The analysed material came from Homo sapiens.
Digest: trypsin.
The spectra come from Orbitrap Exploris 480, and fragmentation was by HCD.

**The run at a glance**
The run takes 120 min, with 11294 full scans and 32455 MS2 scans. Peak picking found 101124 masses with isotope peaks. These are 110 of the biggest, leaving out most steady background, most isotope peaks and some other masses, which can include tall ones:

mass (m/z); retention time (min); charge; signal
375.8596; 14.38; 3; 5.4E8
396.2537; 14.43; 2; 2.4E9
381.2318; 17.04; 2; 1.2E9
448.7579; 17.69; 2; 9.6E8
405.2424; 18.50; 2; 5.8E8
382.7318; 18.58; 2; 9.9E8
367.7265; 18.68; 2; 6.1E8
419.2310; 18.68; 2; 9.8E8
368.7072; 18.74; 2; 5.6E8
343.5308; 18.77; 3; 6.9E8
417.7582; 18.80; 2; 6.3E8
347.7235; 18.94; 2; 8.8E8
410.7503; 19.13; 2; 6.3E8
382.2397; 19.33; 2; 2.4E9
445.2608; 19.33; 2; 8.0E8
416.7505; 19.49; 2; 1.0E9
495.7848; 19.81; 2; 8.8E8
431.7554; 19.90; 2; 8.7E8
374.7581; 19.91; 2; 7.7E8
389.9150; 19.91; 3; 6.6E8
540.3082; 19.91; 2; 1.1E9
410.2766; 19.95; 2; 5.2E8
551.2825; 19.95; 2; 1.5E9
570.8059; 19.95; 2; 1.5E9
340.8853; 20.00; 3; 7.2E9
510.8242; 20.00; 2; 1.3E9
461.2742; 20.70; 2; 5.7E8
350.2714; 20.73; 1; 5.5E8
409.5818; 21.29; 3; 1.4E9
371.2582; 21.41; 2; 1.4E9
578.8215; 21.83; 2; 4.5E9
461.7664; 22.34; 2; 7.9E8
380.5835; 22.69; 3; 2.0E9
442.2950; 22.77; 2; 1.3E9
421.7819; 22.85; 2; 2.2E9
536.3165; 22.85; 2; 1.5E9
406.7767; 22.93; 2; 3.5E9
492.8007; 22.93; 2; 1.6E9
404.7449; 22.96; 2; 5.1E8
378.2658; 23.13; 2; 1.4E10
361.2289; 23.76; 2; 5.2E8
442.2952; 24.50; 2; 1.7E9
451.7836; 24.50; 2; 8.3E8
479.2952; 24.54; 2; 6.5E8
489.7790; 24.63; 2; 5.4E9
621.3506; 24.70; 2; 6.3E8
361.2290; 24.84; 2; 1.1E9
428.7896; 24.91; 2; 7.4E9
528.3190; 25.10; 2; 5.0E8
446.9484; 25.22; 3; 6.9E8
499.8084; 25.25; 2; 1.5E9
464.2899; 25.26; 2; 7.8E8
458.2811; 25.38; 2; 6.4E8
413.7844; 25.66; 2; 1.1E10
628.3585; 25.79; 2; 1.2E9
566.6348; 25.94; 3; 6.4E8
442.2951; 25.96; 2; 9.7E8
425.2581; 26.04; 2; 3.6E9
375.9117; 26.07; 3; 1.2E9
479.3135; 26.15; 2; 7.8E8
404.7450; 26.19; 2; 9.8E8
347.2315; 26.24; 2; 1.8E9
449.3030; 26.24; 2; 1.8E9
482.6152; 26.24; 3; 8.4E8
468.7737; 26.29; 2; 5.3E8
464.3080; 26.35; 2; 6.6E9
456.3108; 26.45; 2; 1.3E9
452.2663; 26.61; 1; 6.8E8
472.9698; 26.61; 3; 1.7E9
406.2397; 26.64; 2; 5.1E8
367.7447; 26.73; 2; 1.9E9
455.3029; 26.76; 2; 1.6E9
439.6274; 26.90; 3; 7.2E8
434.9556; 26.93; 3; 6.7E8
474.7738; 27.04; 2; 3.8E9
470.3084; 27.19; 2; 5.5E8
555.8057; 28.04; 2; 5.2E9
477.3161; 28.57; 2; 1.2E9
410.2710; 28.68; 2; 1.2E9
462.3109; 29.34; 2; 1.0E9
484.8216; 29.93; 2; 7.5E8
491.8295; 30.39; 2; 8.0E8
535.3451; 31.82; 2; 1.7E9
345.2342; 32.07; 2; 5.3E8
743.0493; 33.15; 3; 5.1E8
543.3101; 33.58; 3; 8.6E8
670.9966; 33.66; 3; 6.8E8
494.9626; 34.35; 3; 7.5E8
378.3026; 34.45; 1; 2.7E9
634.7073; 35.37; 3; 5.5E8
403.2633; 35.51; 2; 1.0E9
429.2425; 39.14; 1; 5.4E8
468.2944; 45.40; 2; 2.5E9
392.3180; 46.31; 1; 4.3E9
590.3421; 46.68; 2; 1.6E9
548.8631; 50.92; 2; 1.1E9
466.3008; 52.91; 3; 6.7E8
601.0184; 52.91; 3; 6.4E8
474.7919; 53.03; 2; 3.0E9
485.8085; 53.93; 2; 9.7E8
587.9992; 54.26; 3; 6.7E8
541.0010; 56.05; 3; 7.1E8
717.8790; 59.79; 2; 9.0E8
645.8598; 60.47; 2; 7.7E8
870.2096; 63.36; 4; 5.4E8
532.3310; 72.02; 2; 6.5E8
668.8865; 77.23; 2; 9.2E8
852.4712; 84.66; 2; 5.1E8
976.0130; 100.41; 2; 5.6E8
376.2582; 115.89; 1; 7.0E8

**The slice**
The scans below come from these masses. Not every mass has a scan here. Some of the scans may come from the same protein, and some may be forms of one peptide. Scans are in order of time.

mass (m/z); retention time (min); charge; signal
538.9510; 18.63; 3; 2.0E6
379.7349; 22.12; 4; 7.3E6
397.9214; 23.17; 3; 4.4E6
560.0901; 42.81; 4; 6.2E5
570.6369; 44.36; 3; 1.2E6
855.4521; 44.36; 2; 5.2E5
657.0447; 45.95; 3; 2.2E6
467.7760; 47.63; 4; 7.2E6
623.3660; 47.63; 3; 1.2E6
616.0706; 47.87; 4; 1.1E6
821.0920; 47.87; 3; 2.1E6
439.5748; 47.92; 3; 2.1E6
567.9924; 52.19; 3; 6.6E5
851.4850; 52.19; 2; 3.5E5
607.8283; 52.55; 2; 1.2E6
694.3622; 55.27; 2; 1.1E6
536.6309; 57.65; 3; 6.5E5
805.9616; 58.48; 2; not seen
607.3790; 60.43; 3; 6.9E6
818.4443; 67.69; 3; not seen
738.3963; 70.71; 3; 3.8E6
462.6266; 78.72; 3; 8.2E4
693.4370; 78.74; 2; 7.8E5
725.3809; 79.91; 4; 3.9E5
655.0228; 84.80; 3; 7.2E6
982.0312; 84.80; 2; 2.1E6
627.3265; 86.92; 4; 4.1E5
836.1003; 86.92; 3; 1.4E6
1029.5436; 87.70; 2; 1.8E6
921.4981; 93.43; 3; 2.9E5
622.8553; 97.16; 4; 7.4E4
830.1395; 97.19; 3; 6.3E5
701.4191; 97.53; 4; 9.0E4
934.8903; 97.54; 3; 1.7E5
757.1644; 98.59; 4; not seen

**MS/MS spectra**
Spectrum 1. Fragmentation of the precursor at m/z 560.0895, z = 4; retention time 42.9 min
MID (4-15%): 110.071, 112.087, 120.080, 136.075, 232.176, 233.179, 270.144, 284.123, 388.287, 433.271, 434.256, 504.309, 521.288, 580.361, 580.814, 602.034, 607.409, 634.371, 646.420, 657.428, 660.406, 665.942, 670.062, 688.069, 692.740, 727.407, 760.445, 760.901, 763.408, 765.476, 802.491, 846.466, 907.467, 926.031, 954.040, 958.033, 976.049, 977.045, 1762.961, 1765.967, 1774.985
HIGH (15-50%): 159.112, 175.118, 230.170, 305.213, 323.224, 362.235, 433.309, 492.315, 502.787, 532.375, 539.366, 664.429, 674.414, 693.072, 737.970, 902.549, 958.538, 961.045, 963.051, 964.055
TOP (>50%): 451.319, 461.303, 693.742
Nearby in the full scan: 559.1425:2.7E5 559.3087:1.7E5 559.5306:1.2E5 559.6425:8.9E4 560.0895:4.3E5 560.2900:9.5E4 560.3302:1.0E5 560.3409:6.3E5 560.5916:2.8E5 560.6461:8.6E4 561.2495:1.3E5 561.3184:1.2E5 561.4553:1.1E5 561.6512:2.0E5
Peak labels: y1 at 451.319 | y4^2+ at 539.366 | y6^2+ at 665.942 | y8^2+ at 737.970 | y8^3+ at 492.315 | y9^2+ at 802.491 | y11^2+ at 902.549 | y11^3+ at 602.034 | b1 at 434.256 | b2 at 521.288 | b3 at 634.371 | b4 at 763.408 | b6 at 907.467 | b8^2+ at 580.814 | y1-H2O at 433.309 | y6-NH3^2+ at 657.428 | immonium R-NH3 at 112.087 | intact tag at 305.213
Sequence: (tmtpro)-ESLEGSPRPPK(tmtpro)K(tmtpro) - 0.99
Protein: Adipocyte enhancer-binding protein 1 (AEBP1, Q8IUX7)

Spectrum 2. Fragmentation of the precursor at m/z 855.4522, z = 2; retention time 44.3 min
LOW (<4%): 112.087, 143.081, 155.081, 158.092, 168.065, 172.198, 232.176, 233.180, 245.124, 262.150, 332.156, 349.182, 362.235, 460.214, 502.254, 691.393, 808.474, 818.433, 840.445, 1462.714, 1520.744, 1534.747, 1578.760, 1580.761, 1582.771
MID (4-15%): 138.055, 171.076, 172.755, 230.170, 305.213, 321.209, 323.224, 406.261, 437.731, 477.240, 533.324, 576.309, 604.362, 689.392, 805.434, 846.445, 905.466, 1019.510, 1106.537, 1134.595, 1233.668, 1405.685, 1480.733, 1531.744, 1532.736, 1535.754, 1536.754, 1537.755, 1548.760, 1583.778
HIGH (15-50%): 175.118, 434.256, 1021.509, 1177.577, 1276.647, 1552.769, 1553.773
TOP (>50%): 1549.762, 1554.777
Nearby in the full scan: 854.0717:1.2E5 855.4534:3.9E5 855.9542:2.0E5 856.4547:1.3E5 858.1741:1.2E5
Peak labels: y1 at 175.118 | y2 at 262.150 | y3 at 349.182 | y4 at 477.240 | y5 at 576.309 | y6 at 689.392 | y7 at 818.433 | y8 at 905.466 | y9 at 1019.510 | y10 at 1106.537 | y11 at 1177.577 | y12 at 1276.647 | b1 at 434.256 | b2 at 533.324 | b3 at 604.362 | b4 at 691.393 | b5 at 805.434 | b7 at 1021.509 | b8 at 1134.595 | b9 at 1233.668 | y1-NH3 at 158.092 | y2-NH3 at 245.124 | y3-NH3 at 332.156 | y4-NH3 at 460.214 | a1 at 406.261 | precursor-H2O^2+ at 846.445 | immonium R-NH3 at 112.087 | intact tag at 305.213
Sequence: (tmtpro)-EVASNSELVQSSR - 0.99
Protein: Keratin, type I cytoskeletal 16 (KRT16, P08779) (or a close relative), a common contaminant

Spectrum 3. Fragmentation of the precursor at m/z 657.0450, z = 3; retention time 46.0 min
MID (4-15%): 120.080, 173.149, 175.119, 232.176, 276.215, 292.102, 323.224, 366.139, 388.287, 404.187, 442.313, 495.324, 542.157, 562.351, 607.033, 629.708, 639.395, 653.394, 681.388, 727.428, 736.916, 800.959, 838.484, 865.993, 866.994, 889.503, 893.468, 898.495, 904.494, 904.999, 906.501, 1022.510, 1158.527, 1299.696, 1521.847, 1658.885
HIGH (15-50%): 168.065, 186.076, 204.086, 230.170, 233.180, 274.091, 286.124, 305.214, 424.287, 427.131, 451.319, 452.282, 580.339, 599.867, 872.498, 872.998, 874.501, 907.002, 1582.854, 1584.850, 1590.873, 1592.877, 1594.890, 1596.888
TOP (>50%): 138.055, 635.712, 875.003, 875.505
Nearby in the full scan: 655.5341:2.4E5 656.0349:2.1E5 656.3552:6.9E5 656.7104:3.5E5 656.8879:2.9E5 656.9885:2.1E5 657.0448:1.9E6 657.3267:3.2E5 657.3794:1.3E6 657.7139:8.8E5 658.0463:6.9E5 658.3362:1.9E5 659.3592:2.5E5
Peak labels: y1 at 451.319 | y2^2+ at 442.313 | b1 at 452.282 | b2 at 580.339 | b3 at 681.388 | y4-H2O^2+ at 562.351 | b5-CH4SO at 893.468 | b6-CH4SO at 1022.510 | a1 at 424.287 | a3 at 653.394 | precursor-CH4SO^3+ at 635.712 | immonium F at 120.080 | intact tag at 305.214
Sequence: (tmtpro)-FQTM(ox)EEK(tmtpro)K(tmtpro) - 0.90
Protein: Large ribosomal subunit protein uL3 (RPL3, P39023)

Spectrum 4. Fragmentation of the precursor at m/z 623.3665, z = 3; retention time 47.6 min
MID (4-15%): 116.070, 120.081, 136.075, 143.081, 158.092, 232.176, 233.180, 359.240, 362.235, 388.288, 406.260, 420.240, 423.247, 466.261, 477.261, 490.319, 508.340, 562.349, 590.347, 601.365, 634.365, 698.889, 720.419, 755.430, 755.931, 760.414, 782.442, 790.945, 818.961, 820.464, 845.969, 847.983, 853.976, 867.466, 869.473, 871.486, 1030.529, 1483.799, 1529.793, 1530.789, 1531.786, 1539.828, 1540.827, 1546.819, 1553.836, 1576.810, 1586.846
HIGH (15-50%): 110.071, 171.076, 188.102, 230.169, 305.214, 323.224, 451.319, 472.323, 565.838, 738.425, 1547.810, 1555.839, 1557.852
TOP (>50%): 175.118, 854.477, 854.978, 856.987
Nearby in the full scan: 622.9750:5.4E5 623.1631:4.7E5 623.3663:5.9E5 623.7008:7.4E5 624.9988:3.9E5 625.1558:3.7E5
Peak labels: y1 at 175.118 | y3 at 359.240 | y4 at 472.323 | y5 at 601.365 | y6 at 738.425 | y7 at 867.466 | y8 at 1030.529 | b1 at 406.260 | b4^2+ at 565.838 | b5^2+ at 634.365 | b6^2+ at 698.889 | b7^2+ at 755.430 | b8^2+ at 790.945 | y1-NH3 at 158.092 | y6-H2O at 720.419 | b8-NH3^2+ at 782.442 | immonium H at 110.071 | immonium Y at 136.075 | intact tag at 305.214 | b7^2+ isotope at 755.931
Sequence: (tmtpro)-TK(tmtpro)YEHELALR - 0.99
Protein: Keratin, type I cytoskeletal 16 (KRT16, P08779) (or a close relative), a common contaminant

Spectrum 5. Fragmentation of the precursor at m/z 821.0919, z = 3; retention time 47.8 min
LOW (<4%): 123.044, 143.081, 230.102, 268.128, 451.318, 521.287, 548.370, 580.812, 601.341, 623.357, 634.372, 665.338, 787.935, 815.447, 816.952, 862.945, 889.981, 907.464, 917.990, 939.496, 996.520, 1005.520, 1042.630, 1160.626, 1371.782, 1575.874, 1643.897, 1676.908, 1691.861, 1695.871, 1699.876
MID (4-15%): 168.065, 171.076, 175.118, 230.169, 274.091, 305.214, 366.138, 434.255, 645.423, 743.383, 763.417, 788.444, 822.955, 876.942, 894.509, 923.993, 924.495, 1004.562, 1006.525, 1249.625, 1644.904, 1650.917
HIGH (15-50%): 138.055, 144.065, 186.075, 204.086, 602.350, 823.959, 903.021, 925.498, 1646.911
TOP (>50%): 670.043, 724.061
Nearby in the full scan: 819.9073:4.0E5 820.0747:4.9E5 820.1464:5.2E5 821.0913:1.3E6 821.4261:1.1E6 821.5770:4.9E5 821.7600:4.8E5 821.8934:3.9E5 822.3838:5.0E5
Peak labels: y1 at 451.318 | y2 at 548.370 | y3 at 645.423 | y7 at 1042.630 | y10 at 1371.782 | b1 at 434.255 | b2 at 521.287 | b3 at 634.372 | b4 at 763.417 | b6 at 907.464 | b8 at 1160.626 | b8^2+ at 580.812 | HexNAc fragment oxonium at 138.055 | HexNAc fragment oxonium at 144.065 | HexNAc-2H2O oxonium at 168.065 | HexNAc-H2O oxonium at 186.075 | HexNAc oxonium at 204.086 | NeuAc-H2O oxonium at 274.091 | HexHexNAc oxonium at 366.138 | Y0^3+ at 602.350 | Y1^3+ at 670.043 | Y0^2+ at 903.021 | Y1^2+ at 1004.562 | intact tag at 305.214
Sequence: (tmtpro)-ESLEGSPRPPK(tmtpro) and O-linked sugar of composition HexNAc1Hex1NeuAc1 (+656.228 Da), position not fixed by the fragments - 0.90
Protein: Adipocyte enhancer-binding protein 1 (AEBP1, Q8IUX7)

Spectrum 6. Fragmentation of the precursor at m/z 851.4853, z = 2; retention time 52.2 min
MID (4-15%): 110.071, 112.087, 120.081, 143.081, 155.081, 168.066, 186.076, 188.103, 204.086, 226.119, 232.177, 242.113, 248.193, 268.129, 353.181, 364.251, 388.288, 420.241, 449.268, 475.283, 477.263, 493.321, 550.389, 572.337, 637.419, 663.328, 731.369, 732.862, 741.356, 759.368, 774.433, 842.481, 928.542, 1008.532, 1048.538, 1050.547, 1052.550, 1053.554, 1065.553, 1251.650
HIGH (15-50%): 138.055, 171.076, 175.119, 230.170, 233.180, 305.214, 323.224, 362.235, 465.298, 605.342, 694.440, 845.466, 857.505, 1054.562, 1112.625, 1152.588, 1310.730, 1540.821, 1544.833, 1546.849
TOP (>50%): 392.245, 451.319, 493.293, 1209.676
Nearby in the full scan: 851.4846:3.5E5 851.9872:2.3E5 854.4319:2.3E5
Peak labels: y1 at 451.319 | y2 at 550.389 | y3 at 637.419 | y4 at 694.440 | y5 at 857.505 | y6 at 928.542 | y8 at 1112.625 | y9 at 1209.676 | y9^2+ at 605.342 | y10 at 1310.730 | b1 at 392.245 | b2 at 493.293 | b5 at 774.433 | b6 at 845.466 | b7 at 1008.532 | b8 at 1065.553 | b9 at 1152.588 | b10 at 1251.650 | b2-H2O at 475.283 | b3-H2O at 572.337 | a1 at 364.251 | a2 at 465.298 | precursor-H2O^2+ at 842.481 | int(PPSA) at 353.181 | intact tag at 305.214
Sequence: (tmtpro)-STPPSAYGSVK(tmtpro) - 0.99
Protein: Annexin A2 (ANXA2, P07355) (or a close relative)

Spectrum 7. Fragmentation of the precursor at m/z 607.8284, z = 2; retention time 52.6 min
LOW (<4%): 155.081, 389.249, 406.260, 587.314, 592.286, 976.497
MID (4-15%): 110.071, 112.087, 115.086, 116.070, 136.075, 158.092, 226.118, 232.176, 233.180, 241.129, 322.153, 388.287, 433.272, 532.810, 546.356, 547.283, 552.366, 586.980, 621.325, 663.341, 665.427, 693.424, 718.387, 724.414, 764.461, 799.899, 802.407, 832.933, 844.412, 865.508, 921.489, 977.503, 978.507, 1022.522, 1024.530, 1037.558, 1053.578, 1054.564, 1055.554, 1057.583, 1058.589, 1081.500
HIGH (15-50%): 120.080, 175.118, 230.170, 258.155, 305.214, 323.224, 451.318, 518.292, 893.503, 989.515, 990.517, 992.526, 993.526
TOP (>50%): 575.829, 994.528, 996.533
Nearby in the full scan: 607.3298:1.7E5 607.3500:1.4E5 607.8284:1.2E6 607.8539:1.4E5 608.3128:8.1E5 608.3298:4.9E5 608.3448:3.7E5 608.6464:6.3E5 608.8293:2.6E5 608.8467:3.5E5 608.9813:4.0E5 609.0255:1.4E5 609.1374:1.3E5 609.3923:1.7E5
Peak labels: y1 at 175.118 | y2 at 322.153 | b1 at 433.272 | b2 at 546.356 | b3 at 693.424 | b4 at 764.461 | b5 at 893.503 | y1-NH3 at 158.092 | y2-CH4SO at 258.155 | y6-CH4SO at 718.387 | b6-H2O at 1022.522 | a3 at 665.427 | a5 at 865.508 | precursor-CH4SO^2+ at 575.829 | immonium R-NH3 at 112.087 | immonium F at 120.080 | intact tag at 305.214
Sequence: (tmtpro)-QLFAEM(ox)R - 0.98
Protein: Dystrobrevin alpha (DTNA, Q9Y4J8)

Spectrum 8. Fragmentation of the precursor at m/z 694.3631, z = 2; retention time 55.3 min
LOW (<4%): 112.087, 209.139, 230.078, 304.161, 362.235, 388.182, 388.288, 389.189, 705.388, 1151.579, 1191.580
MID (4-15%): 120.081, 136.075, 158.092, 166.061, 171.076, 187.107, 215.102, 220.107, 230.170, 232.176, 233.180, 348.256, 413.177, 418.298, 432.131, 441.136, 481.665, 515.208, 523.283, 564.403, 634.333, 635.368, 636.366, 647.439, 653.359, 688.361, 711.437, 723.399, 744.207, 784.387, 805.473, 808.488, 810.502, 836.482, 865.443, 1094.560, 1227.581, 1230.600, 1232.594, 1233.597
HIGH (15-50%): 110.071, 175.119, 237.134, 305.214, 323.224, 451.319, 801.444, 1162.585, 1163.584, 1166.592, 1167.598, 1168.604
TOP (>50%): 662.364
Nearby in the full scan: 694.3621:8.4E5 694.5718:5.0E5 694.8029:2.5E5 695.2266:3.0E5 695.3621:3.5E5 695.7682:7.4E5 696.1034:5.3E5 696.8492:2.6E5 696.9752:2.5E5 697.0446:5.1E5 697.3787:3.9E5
Peak labels: y1 at 175.119 | y2 at 304.161 | y7 at 865.443 | b1 at 523.283 | b2 at 636.366 | b3 at 723.399 | b4 at 836.482 | y1-NH3 at 158.092 | y3-NH3 at 388.182 | y6-CH4SO at 688.361 | y7-CH4SO at 801.444 | b3-H2O at 705.388 | a4 at 808.488 | precursor-CH4SO^2+ at 662.364 | immonium R-NH3 at 112.087 | intact tag at 305.214
Sequence: (tmtpro)-W(diox)ISIM(ox)TER - 0.40 / another sequence or form - 0.60
Protein: Annexin A2 (ANXA2, P07355) (or a close relative), if the peptide is right

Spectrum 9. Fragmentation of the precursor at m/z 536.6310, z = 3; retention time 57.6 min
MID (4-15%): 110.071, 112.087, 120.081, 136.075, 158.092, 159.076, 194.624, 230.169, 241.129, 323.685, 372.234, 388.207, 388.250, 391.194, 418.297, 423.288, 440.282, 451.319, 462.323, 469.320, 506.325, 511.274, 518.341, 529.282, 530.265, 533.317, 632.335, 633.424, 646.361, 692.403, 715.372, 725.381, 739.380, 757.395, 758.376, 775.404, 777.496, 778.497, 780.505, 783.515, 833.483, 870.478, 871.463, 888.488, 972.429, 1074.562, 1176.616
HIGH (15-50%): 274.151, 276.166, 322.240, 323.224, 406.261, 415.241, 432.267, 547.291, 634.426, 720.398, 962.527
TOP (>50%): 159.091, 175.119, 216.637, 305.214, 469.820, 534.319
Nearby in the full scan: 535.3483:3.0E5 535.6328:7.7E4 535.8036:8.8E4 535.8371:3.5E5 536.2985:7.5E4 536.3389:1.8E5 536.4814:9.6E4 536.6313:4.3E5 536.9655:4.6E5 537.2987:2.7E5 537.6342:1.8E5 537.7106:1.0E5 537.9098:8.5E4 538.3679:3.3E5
Peak labels: y1 at 175.119 | y3 at 432.267 | y3^2+ at 216.637 | y4 at 547.291 | y4^2+ at 274.151 | y5 at 646.361 | y5^2+ at 323.685 | y6 at 775.404 | y6^2+ at 388.207 | y7 at 888.488 | y8 at 1074.562 | b1 at 406.261 | b2 at 534.319 | b3 at 720.398 | b4 at 833.483 | b5 at 962.527 | b7 at 1176.616 | y1-NH3 at 158.092 | y3-NH3 at 415.241 | y4-H2O at 529.282 | y4-NH3 at 530.265 | y6-H2O at 757.395 | y6-NH3 at 758.376 | y7-H2O at 870.478 | y7-NH3 at 871.463 | a2 at 506.325 | a3 at 692.403 | immonium R-NH3 at 112.087 | immonium W at 159.091 | intact tag at 305.214
Sequence: (tmtpro)-TQWIEVDTRR - 0.99
Protein: Adipocyte enhancer-binding protein 1 (AEBP1, Q8IUX7)

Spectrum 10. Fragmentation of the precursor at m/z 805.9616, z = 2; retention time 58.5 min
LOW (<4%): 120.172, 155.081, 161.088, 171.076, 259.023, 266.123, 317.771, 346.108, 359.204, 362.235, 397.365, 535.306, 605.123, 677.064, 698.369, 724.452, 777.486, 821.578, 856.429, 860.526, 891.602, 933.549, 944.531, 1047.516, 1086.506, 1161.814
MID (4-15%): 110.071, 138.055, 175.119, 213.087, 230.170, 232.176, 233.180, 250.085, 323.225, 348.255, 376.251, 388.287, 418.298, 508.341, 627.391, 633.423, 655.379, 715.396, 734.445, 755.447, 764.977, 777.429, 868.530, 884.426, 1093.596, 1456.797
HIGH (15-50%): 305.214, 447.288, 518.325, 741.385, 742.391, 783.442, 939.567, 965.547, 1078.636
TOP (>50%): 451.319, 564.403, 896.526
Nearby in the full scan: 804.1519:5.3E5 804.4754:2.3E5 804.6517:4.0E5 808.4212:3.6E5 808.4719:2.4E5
Peak labels: y1 at 451.319 | y2 at 564.403 | y3 at 715.396 | y6 at 1093.596 | b1 at 376.251 | b2 at 447.288 | b3 at 518.325 | b4 at 655.379 | b5 at 783.442 | b6 at 896.526 | b7 at 1047.516 | y3-NH3 at 698.369 | a1 at 348.255 | a4 at 627.391 | a5 at 755.447 | a6 at 868.530 | int(HQ) at 266.123 | immonium H at 110.071 | intact tag at 305.214
Sequence: (tmtpro)-AAAHQLC(triox)LK(tmtpro) - 0.90
Protein: PDZ and LIM domain protein 3 (PDLIM3, Q53GG5)

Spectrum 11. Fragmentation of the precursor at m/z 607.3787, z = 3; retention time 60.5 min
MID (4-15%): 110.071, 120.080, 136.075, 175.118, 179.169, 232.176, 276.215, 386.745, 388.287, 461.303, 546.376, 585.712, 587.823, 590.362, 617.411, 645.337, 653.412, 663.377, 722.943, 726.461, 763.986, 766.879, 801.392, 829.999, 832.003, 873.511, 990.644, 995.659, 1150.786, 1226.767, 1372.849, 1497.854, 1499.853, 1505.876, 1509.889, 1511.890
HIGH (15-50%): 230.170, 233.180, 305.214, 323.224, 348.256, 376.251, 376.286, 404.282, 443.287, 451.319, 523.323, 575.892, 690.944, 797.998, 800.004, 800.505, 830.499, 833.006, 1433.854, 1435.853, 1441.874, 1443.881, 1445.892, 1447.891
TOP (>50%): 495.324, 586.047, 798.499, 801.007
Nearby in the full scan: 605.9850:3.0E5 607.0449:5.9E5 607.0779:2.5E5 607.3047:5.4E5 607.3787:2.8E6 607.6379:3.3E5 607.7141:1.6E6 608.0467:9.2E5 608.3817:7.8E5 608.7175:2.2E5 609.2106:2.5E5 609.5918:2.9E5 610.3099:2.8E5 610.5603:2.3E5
Peak labels: y1 at 451.319 | y5 at 1150.786 | y5^2+ at 575.892 | y7^2+ at 722.943 | b1 at 376.251 | b2 at 523.323 | y7-CH4SO^2+ at 690.944 | b4-CH4SO at 663.377 | b6-CH4SO at 873.511 | a1 at 348.256 | a2 at 495.324 | precursor-CH4SO^3+ at 586.047 | immonium F at 120.080 | intact tag at 305.214
Sequence: (tmtpro)-AFM(ox)GPLK(tmtpro)K(tmtpro) - 0.95
Protein: Large ribosomal subunit protein uL3 (RPL3, P39023)

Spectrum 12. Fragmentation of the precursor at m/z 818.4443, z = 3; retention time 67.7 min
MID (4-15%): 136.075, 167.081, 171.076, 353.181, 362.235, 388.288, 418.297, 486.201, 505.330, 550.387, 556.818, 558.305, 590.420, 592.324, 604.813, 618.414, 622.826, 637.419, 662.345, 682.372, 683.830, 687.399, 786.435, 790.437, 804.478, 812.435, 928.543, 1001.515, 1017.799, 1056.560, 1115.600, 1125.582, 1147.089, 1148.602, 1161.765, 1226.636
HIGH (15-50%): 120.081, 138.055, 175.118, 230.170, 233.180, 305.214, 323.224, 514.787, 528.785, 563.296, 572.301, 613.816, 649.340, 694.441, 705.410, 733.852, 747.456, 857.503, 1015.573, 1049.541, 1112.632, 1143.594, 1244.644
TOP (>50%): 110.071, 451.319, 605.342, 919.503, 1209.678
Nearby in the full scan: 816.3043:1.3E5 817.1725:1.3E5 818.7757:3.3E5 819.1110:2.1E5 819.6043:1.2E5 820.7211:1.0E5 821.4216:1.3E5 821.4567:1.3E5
Relative to scan 6, the neutral mass is about 751.36 Da heavier. Recurring here: that scan's y2, y3, y4, y5, y6, y8, y9 and y9^2+. Moved by the same mass: scan 6's b1 to 1143.594 (b8 here), b2 to 1244.644 (b9 here).
Peak labels: y1 at 451.319 | y2 at 550.387 | y3 at 637.419 | y4 at 694.441 | y5 at 857.503 | y6 at 928.543 | y7 at 1015.573 | y8 at 1112.632 | y8^2+ at 556.818 | y9 at 1209.678 | y9^2+ at 605.342 | b1 at 418.297 | b2 at 505.330 | b3 at 618.414 | b4 at 747.456 | b5 at 804.478 | b6 at 919.503 | b7 at 1056.560 | b7^2+ at 528.785 | b8 at 1143.594 | b8^2+ at 572.301 | b9 at 1244.644 | b9^2+ at 622.826 | b8-H2O at 1125.582 | b8-H2O^2+ at 563.296 | b9-H2O at 1226.636 | b9-H2O^2+ at 613.816 | b10-H2O^2+ at 662.345 | a3 at 590.420 | a8 at 1115.600 | precursor-H2O^3+ at 812.435 | int(PPSA) at 353.181 | immonium H at 110.071 | immonium Y at 136.075 | intact tag at 305.214
Sequence: (tmtpro)-LSLEGDHSTPPSAYGSVK(tmtpro) - 0.99
Protein: Annexin A2 (ANXA2, P07355) (or a close relative)

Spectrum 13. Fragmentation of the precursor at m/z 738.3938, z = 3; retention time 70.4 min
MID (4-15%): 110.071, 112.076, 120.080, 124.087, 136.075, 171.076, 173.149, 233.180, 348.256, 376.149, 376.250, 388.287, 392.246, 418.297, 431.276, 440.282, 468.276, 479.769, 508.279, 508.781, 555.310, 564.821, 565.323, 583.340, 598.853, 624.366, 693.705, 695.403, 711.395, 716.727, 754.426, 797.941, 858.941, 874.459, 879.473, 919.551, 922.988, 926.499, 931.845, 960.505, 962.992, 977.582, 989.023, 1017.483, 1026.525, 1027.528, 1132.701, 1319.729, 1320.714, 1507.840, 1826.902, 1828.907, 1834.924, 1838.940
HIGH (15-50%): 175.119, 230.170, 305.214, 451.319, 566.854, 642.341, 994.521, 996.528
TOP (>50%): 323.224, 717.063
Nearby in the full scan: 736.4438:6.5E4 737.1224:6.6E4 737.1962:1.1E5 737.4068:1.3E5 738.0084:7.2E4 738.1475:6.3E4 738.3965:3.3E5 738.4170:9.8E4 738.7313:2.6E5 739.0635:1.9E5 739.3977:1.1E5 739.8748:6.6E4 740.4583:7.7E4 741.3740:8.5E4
Peak labels: y1 at 451.319 | y7^2+ at 598.853 | b1 at 392.246 | b2 at 555.310 | b3 at 642.341 | b6 at 1017.483 | y5-NH3 at 919.551 | y7-CH4SO at 1132.701 | y7-CH4SO^2+ at 566.854 | y10-CH4SO at 1507.840 | precursor-CH4SO^3+ at 717.063 | immonium Y at 136.075 | intact tag at 305.214
Sequence: (tmtpro)-SYSPYDM(ox)LESIRK(tmtpro) - 0.90
Protein: Annexin A2 (ANXA2, P07355) (or a close relative)

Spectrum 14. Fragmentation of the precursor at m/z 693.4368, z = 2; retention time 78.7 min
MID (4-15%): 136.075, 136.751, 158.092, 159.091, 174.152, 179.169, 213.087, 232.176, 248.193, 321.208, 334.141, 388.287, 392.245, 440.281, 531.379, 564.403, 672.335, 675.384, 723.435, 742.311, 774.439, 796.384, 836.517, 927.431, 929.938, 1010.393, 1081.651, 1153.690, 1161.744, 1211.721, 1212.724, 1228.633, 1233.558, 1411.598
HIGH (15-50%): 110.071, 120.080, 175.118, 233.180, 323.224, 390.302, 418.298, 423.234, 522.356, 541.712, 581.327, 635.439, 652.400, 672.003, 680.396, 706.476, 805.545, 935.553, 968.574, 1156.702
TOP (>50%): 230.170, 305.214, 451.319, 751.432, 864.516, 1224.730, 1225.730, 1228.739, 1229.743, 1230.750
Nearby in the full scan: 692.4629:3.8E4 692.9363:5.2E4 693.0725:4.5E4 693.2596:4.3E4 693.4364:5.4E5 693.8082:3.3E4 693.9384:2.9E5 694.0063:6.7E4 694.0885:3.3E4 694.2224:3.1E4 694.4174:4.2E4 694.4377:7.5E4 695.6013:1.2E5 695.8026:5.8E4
Peak labels: y1 at 451.319 | y2 at 522.356 | y3 at 635.439 | y4 at 706.476 | y5 at 805.545 | y6 at 968.574 | b1 at 418.298 | b2 at 581.327 | b3 at 680.396 | b4 at 751.432 | b5 at 864.516 | b6 at 935.553 | a1 at 390.302 | a3 at 652.400 | a4 at 723.435 | a5 at 836.517 | int(M(diox)VA) at 334.141 | intact tag at 305.214
Sequence: (tmtpro)-LM(diox)VALAK(tmtpro) - 0.90
Protein: Annexin A2 (ANXA2, P07355) (or a close relative)

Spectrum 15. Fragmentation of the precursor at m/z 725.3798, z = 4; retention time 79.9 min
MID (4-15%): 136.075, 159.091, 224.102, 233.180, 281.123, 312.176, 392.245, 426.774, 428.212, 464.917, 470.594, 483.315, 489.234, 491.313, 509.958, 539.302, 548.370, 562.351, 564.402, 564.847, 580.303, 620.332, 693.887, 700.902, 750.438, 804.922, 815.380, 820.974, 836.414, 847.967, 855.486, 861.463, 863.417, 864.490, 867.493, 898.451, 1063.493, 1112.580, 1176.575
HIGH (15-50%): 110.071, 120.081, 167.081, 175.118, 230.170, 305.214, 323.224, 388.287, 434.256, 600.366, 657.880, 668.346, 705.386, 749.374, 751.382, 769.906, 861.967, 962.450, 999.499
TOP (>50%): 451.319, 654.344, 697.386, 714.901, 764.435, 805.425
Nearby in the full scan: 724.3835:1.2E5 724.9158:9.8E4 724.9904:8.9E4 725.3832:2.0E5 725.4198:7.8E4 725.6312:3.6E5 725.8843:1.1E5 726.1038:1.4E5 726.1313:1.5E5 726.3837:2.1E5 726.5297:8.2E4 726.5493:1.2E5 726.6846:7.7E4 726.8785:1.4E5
Peak labels: y1 at 175.118 | y2 at 312.176 | y4 at 539.302 | y5 at 668.346 | y6 at 815.380 | y7 at 962.450 | y8 at 1063.493 | y9 at 1176.575 | b1 at 434.256 | b2 at 620.332 | b3 at 749.374 | b4 at 863.417 | b6^2+ at 705.386 | b7^2+ at 769.906 | b8^2+ at 805.425 | b9^2+ at 861.967 | y6-CH4SO at 751.382 | y7-CH4SO at 898.451 | y8-CH4SO at 999.499 | y9-CH4SO at 1112.580 | immonium H at 110.071 | immonium F at 120.081 | immonium W at 159.091 | intact tag at 305.214
Sequence: (tmtpro)-EWENNK(tmtpro)EALLTFM(ox)EQVHR - 0.99
Protein: Adipocyte enhancer-binding protein 1 (AEBP1, Q8IUX7)

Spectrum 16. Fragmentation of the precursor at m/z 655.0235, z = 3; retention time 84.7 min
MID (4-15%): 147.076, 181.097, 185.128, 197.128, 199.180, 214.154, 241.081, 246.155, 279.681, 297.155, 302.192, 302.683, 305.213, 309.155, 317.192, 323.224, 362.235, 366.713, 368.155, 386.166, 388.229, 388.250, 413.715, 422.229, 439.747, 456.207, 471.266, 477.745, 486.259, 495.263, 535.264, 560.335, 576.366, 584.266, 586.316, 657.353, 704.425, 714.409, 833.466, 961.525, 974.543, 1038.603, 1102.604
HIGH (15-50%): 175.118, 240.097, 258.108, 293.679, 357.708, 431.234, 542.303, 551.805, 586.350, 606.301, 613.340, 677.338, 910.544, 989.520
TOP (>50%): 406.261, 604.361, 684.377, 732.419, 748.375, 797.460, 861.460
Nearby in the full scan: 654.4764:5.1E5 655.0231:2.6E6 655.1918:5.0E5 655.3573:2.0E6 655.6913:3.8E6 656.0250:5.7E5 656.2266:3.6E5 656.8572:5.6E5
Peak labels: y1 at 175.118 | y2 at 246.155 | y3 at 317.192 | y4 at 388.229 | y5 at 535.264 | y6 at 606.301 | y7 at 677.338 | y8 at 748.375 | y9^2+ at 431.234 | y10 at 974.543 | y11^2+ at 551.805 | b1 at 406.261 | b3 at 604.361 | b4 at 732.419 | b5 at 861.460 | b6 at 989.520 | b7 at 1102.604 | y5-CH4SO at 471.266 | y6-CH4SO at 542.303 | y7-CH4SO at 613.340 | y8-CH4SO at 684.377 | y9-CH4SO at 797.460 | y10-CH4SO at 910.544 | y11-CH4SO at 1038.603 | b3-H2O at 586.350 | b4-H2O at 714.409 | a3 at 576.366 | a4 at 704.425 | a5 at 833.466 | a6 at 961.525 | int(LA) at 185.128 | int(QE-H2O) at 240.097 | int(QE) at 258.108 | int(QEQ-H2O) at 368.155 | int(QEQ) at 386.166 | int(PTQE) at 456.207 | int(PTQEQ) at 584.266 | intact tag at 305.213
Sequence: (tmtpro)-TPTQEQLLAAAM(ox)AAAR - 0.99
Protein: Adipocyte enhancer-binding protein 1 (AEBP1, Q8IUX7)

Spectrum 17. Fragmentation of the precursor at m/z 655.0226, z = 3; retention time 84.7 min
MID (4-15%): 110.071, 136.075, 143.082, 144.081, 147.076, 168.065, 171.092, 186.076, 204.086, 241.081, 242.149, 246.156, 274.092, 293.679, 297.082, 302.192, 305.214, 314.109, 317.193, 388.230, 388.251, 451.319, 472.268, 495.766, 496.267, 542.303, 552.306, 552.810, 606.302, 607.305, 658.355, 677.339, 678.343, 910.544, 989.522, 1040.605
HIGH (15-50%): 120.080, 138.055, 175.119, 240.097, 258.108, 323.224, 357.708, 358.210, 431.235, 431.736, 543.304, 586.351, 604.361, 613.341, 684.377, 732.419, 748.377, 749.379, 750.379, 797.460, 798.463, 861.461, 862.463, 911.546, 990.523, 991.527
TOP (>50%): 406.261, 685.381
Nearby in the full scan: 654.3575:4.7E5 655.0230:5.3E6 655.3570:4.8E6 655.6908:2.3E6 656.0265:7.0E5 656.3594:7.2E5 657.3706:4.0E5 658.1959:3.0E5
Same precursor as scan 16 and at about the same time. Recurring here: scan 16's y1, y2, y3, y4, y6, y7, y8 and y9^2+.
Peak labels: y1 at 175.119 | y2 at 246.156 | y3 at 317.193 | y4 at 388.230 | y6 at 606.302 | y7 at 677.339 | y8 at 748.377 | y9^2+ at 431.235 | b1 at 406.261 | b3 at 604.361 | b4 at 732.419 | b5 at 861.461 | b6 at 989.522 | y6-CH4SO at 542.303 | y7-CH4SO at 613.341 | y8-CH4SO at 684.377 | y9-CH4SO at 797.460 | y10-CH4SO at 910.544 | b3-H2O at 586.351 | intact tag at 305.214
Sequence: (tmtpro)-TPTQEQLLAAAM(ox)AAAR - 0.99
Protein: Adipocyte enhancer-binding protein 1 (AEBP1, Q8IUX7)

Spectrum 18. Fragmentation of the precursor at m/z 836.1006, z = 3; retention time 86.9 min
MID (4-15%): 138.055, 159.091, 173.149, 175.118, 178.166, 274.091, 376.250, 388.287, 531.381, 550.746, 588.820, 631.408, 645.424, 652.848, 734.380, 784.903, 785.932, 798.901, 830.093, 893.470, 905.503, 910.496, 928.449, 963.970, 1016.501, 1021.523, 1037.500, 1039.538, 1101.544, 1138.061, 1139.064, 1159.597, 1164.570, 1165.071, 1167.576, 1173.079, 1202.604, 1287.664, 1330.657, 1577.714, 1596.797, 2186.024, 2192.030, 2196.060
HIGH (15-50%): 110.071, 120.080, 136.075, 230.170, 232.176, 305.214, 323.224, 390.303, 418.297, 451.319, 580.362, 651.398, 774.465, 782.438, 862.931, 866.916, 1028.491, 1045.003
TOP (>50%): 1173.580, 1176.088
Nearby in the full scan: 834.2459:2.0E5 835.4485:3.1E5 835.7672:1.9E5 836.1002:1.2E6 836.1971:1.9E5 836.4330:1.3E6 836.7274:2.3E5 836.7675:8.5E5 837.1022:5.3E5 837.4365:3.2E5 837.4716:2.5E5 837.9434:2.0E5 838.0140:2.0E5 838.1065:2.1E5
Peak labels: y1 at 451.319 | y2 at 580.362 | y3 at 651.398 | y4 at 782.438 | y5 at 910.496 | y6 at 1039.538 | y7 at 1202.604 | y8 at 1330.657 | y11^2+ at 866.916 | y14^2+ at 1045.003 | b1 at 418.297 | b2 at 531.381 | b3 at 645.424 | b4 at 774.465 | b5 at 905.503 | b7^2+ at 588.820 | b8^2+ at 652.848 | b9^2+ at 734.380 | b10 at 1596.797 | b10^2+ at 798.901 | b11^2+ at 862.931 | b12^2+ at 928.449 | b13^2+ at 963.970 | b14^2+ at 1028.491 | y5-NH3 at 893.470 | y6-H2O at 1021.523 | b7-NH3 at 1159.597 | b8-NH3 at 1287.664 | a1 at 390.303 | precursor-H2O^3+ at 830.093 | immonium Y at 136.075 | intact tag at 305.214
Sequence: (tmtpro)-ILNEMRDQYEQMAEK(tmtpro) - 0.99
Protein: Keratin, type I cytoskeletal 16 (KRT16, P08779) (or a close relative), a common contaminant

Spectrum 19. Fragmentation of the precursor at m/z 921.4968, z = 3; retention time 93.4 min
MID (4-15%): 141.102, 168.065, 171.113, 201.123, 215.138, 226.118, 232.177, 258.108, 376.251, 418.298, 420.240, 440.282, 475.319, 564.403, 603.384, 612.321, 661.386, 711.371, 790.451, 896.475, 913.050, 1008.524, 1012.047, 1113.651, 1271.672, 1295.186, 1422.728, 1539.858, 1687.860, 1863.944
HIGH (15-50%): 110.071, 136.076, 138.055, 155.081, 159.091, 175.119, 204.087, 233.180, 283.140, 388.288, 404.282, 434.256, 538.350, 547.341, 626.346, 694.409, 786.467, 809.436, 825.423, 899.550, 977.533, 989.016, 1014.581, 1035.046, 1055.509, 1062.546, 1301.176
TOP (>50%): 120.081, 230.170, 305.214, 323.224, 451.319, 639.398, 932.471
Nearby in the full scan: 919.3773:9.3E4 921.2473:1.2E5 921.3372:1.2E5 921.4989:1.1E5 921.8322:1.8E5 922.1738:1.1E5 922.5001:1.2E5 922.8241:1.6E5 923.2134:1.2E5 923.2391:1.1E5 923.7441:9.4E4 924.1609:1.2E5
Peak labels: y1 at 451.319 | y2 at 538.350 | y3 at 639.398 | y4 at 786.467 | y5 at 899.550 | y6 at 1014.581 | y7 at 1113.651 | y11 at 1539.858 | y15^2+ at 977.533 | y16^2+ at 1035.046 | b1 at 434.256 | b2 at 547.341 | b3 at 694.409 | b4 at 809.436 | b5 at 896.475 | b8^2+ at 612.321 | b10^2+ at 711.371 | b12^2+ at 825.423 | b14 at 1863.944 | b14^2+ at 932.471 | b15^2+ at 989.016 | b16^2+ at 1062.546 | int(TV) at 201.123 | immonium F at 120.081 | intact tag at 305.214
Sequence: (tmtpro)-EIFDSRGNPTVEVDLFTSK(tmtpro) - 0.99
Protein: Alpha-enolase (ENO1, P06733)

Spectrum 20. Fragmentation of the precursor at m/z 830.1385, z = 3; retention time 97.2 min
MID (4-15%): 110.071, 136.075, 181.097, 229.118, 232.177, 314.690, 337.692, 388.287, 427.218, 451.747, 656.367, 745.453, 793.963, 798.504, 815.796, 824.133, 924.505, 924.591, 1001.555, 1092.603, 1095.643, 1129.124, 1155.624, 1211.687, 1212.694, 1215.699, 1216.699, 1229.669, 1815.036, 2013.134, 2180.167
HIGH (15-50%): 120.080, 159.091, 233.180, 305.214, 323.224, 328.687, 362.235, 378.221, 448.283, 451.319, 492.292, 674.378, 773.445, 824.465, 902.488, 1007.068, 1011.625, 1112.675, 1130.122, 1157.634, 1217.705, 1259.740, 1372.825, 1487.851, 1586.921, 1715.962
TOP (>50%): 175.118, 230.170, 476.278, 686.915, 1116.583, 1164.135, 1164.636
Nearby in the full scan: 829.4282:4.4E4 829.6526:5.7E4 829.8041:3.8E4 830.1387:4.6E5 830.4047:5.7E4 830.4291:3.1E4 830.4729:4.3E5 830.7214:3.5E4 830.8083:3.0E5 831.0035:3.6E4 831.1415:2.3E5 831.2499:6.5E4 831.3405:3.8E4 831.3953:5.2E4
Peak labels: y1 at 175.118 | y4 at 492.292 | y5 at 924.591 | y6 at 1011.625 | y7 at 1112.675 | y8 at 1259.740 | y9 at 1372.825 | y9^2+ at 686.915 | y10 at 1487.851 | y11 at 1586.921 | y11^2+ at 793.963 | y12 at 1715.962 | y13 at 1815.036 | y15 at 2013.134 | y15^2+ at 1007.068 | b1 at 362.235 | b2 at 476.278 | b4 at 674.378 | b5 at 773.445 | b6 at 902.488 | b7 at 1001.555 | b8 at 1116.583 | b9 at 1229.669 | y7-NH3 at 1095.643 | b4-H2O at 656.367 | a2 at 448.283 | a5 at 745.453 | precursor-H2O^3+ at 824.133 | precursor-NH3^3+ at 824.465 | int(VE) at 229.118 | int(PTVE) at 427.218 | immonium F at 120.080 | intact tag at 305.214
Sequence: (tmtpro)-GNPTVEVDLFTSK(tmtpro)GLFR - 0.99
Protein: Alpha-enolase (ENO1, P06733)

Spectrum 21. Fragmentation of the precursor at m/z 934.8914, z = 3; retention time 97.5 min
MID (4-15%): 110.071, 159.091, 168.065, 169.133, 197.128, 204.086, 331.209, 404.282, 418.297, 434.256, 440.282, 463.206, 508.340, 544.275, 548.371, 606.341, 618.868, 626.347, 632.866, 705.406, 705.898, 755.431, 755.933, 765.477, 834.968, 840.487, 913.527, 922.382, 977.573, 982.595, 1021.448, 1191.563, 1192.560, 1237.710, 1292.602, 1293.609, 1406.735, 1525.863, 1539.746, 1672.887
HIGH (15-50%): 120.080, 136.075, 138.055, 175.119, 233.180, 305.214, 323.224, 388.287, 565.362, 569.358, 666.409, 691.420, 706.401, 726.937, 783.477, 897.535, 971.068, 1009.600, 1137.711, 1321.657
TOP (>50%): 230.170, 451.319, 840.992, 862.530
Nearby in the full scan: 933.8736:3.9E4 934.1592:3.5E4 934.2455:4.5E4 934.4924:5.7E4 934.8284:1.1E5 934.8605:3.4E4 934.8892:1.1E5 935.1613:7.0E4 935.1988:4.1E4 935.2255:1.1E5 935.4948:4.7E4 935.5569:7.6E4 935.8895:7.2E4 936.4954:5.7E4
Peak labels: y1 at 451.319 | y2 at 565.362 | y3 at 666.409 | y4 at 765.477 | y5 at 862.530 | y6 at 1009.600 | y8 at 1237.710 | b1 at 434.256 | b3 at 606.341 | b4 at 705.406 | b5 at 1137.711 | b5^2+ at 569.358 | b7^2+ at 691.420 | b8^2+ at 726.937 | b9^2+ at 783.477 | b10^2+ at 840.992 | b11^2+ at 897.535 | b12^2+ at 971.068 | int(PV-CO) at 169.133 | int(PV) at 197.128 | int(PFAID) at 544.275 | immonium F at 120.080 | intact tag at 305.214
Sequence: (tmtpro)-EATVK(tmtpro)PFAIDIFPVTNK(tmtpro) - 0.99
Protein: Inactive C-alpha-formylglycine-generating enzyme 2 (SUMF2, Q8NBJ7)
Likely also present: (tmtpro)-FK(tmtpro)DTYFVTGIVSWGEGC(cam)AR, 3+, precursor 934.49. Ions: y1 at 175.119 | y4 at 463.206 | y8 at 922.382 | y9 at 1021.448 | y12 at 1292.602

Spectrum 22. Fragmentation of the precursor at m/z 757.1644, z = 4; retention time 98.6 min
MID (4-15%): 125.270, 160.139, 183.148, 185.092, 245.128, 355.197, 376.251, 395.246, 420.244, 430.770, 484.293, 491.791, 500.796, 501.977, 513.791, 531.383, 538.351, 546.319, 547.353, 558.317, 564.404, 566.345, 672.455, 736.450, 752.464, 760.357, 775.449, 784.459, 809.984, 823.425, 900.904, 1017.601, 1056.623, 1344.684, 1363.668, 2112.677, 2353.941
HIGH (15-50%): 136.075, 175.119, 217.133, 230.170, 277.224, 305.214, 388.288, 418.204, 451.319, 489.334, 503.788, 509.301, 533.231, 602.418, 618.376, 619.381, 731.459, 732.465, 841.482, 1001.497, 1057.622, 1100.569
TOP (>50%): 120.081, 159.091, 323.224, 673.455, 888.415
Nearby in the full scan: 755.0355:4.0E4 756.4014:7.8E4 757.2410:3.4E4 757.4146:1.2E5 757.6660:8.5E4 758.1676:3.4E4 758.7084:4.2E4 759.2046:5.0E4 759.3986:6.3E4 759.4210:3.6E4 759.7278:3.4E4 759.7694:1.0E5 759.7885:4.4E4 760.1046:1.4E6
Peak labels: y1 at 175.119 | y4 at 418.204 | y5 at 533.231 | y7 at 760.357 | y9 at 888.415 | y10 at 1001.497 | y11 at 1100.569 | y13 at 1344.684 | b1 at 376.251 | b2 at 489.334 | b3 at 602.418 | b4 at 673.455 | b8^2+ at 784.459 | b9^2+ at 841.482 | b8-H2O^2+ at 775.449 | int(PF-CO) at 217.133 | int(PF) at 245.128 | int(IIAW) at 484.293 | int(K(tmtpro)N) at 547.353 | int(M(ox)EK(tmtpro)N) at 823.425 | immonium F at 120.081 | immonium W at 159.091 | intact tag at 305.214
Sequence: (tmtpro)-AIIAWM(ox)EK(tmtpro)NPFVLGANLN(deam)GGER - 0.90 / (tmtpro)-AIIAW(ox)MEK(tmtpro)NPFVLGANLN(deam)GGER - 0.10
Protein: Adipocyte enhancer-binding protein 1 (AEBP1, Q8IUX7)

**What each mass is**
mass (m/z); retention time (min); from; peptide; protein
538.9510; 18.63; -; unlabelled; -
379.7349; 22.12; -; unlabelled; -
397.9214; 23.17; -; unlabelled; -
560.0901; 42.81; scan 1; (tmtpro)-ESLEGSPRPPK(tmtpro)K(tmtpro); AEBP1
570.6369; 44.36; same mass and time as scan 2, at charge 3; (tmtpro)-EVASNSELVQSSR; KRT16 (or a close relative), a contaminant
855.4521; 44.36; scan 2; (tmtpro)-EVASNSELVQSSR; KRT16 (or a close relative), a contaminant
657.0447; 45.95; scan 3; (tmtpro)-FQTM(ox)EEK(tmtpro)K(tmtpro); RPL3
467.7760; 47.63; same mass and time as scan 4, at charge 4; (tmtpro)-TK(tmtpro)YEHELALR; KRT16 (or a close relative), a contaminant
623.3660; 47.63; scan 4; (tmtpro)-TK(tmtpro)YEHELALR; KRT16 (or a close relative), a contaminant
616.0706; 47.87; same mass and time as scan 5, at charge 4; (tmtpro)-ESLEGSPRPPK(tmtpro) + O-linked sugar of composition HexNAc1Hex1NeuAc1 (+656.228 Da) (site open); AEBP1
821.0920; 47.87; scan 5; (tmtpro)-ESLEGSPRPPK(tmtpro) + O-linked sugar of composition HexNAc1Hex1NeuAc1 (+656.228 Da) (site open); AEBP1
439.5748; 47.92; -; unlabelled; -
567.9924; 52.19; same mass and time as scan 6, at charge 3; (tmtpro)-STPPSAYGSVK(tmtpro); ANXA2 (or a close relative)
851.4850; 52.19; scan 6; (tmtpro)-STPPSAYGSVK(tmtpro); ANXA2 (or a close relative)
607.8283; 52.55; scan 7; (tmtpro)-QLFAEM(ox)R; DTNA
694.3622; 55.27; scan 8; (tmtpro)-W(diox)ISIM(ox)TER (only a guess); ANXA2 (or a close relative), if the peptide is right
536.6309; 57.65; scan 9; (tmtpro)-TQWIEVDTRR; AEBP1
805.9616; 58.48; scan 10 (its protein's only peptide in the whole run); (tmtpro)-AAAHQLC(triox)LK(tmtpro); PDLIM3 (rests on one peptide)
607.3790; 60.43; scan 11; (tmtpro)-AFM(ox)GPLK(tmtpro)K(tmtpro); RPL3
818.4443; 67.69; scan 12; (tmtpro)-LSLEGDHSTPPSAYGSVK(tmtpro); ANXA2 (or a close relative)
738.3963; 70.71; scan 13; (tmtpro)-SYSPYDM(ox)LESIRK(tmtpro); ANXA2 (or a close relative)
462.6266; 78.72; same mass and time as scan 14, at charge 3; (tmtpro)-LM(diox)VALAK(tmtpro); ANXA2 (or a close relative)
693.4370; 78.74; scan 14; (tmtpro)-LM(diox)VALAK(tmtpro); ANXA2 (or a close relative)
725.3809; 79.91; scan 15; (tmtpro)-EWENNK(tmtpro)EALLTFM(ox)EQVHR; AEBP1
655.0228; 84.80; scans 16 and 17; (tmtpro)-TPTQEQLLAAAM(ox)AAAR; AEBP1
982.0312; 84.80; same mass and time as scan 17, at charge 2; (tmtpro)-TPTQEQLLAAAM(ox)AAAR; AEBP1
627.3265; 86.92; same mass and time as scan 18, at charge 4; (tmtpro)-ILNEMRDQYEQMAEK(tmtpro); KRT16 (or a close relative), a contaminant
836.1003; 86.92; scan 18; (tmtpro)-ILNEMRDQYEQMAEK(tmtpro); KRT16 (or a close relative), a contaminant
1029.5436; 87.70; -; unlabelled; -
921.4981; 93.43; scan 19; (tmtpro)-EIFDSRGNPTVEVDLFTSK(tmtpro); ENO1
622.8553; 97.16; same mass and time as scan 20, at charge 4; (tmtpro)-GNPTVEVDLFTSK(tmtpro)GLFR; ENO1
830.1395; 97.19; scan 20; (tmtpro)-GNPTVEVDLFTSK(tmtpro)GLFR; ENO1
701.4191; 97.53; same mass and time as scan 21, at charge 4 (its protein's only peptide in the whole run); (tmtpro)-EATVK(tmtpro)PFAIDIFPVTNK(tmtpro); SUMF2 (rests on one peptide)
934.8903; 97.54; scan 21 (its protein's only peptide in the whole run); (tmtpro)-EATVK(tmtpro)PFAIDIFPVTNK(tmtpro); SUMF2 (rests on one peptide)
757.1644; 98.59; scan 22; (tmtpro)-AIIAWM(ox)EK(tmtpro)NPFVLGANLN(deam)GGER (site uncertain); AEBP1

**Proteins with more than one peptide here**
- Scans 1, 5, 9, 15, 16, 17 and 22: 6 peptides of Adipocyte enhancer-binding protein 1 (AEBP1, Q8IUX7). These scans cover residues 108-119, 441-450, 746-767, 778-793 and 889-906 of its 1158 residues.
- Scans 2, 4 and 18: 3 peptides of Keratin, type I cytoskeletal 16 (KRT16, P08779), a common contaminant. These scans cover residues 204-213, 285-299 and 318-330 of its 473 residues.
- Scans 3 and 11: 2 peptides of Large ribosomal subunit protein uL3 (RPL3, P39023). These scans cover residues 379-394 of its 403 residues.
- Scans 6, 12, 13 and 14: 4 peptides of Annexin A2 (ANXA2, P07355). These scans cover residues 11-28, 170-176 and 234-246 of its 339 residues. Each could also come from a close relative. Scan 8 may belong here too.
- Scans 19 and 20: 2 peptides of Alpha-enolase (ENO1, P06733). These scans cover residues 10-32 of its 434 residues.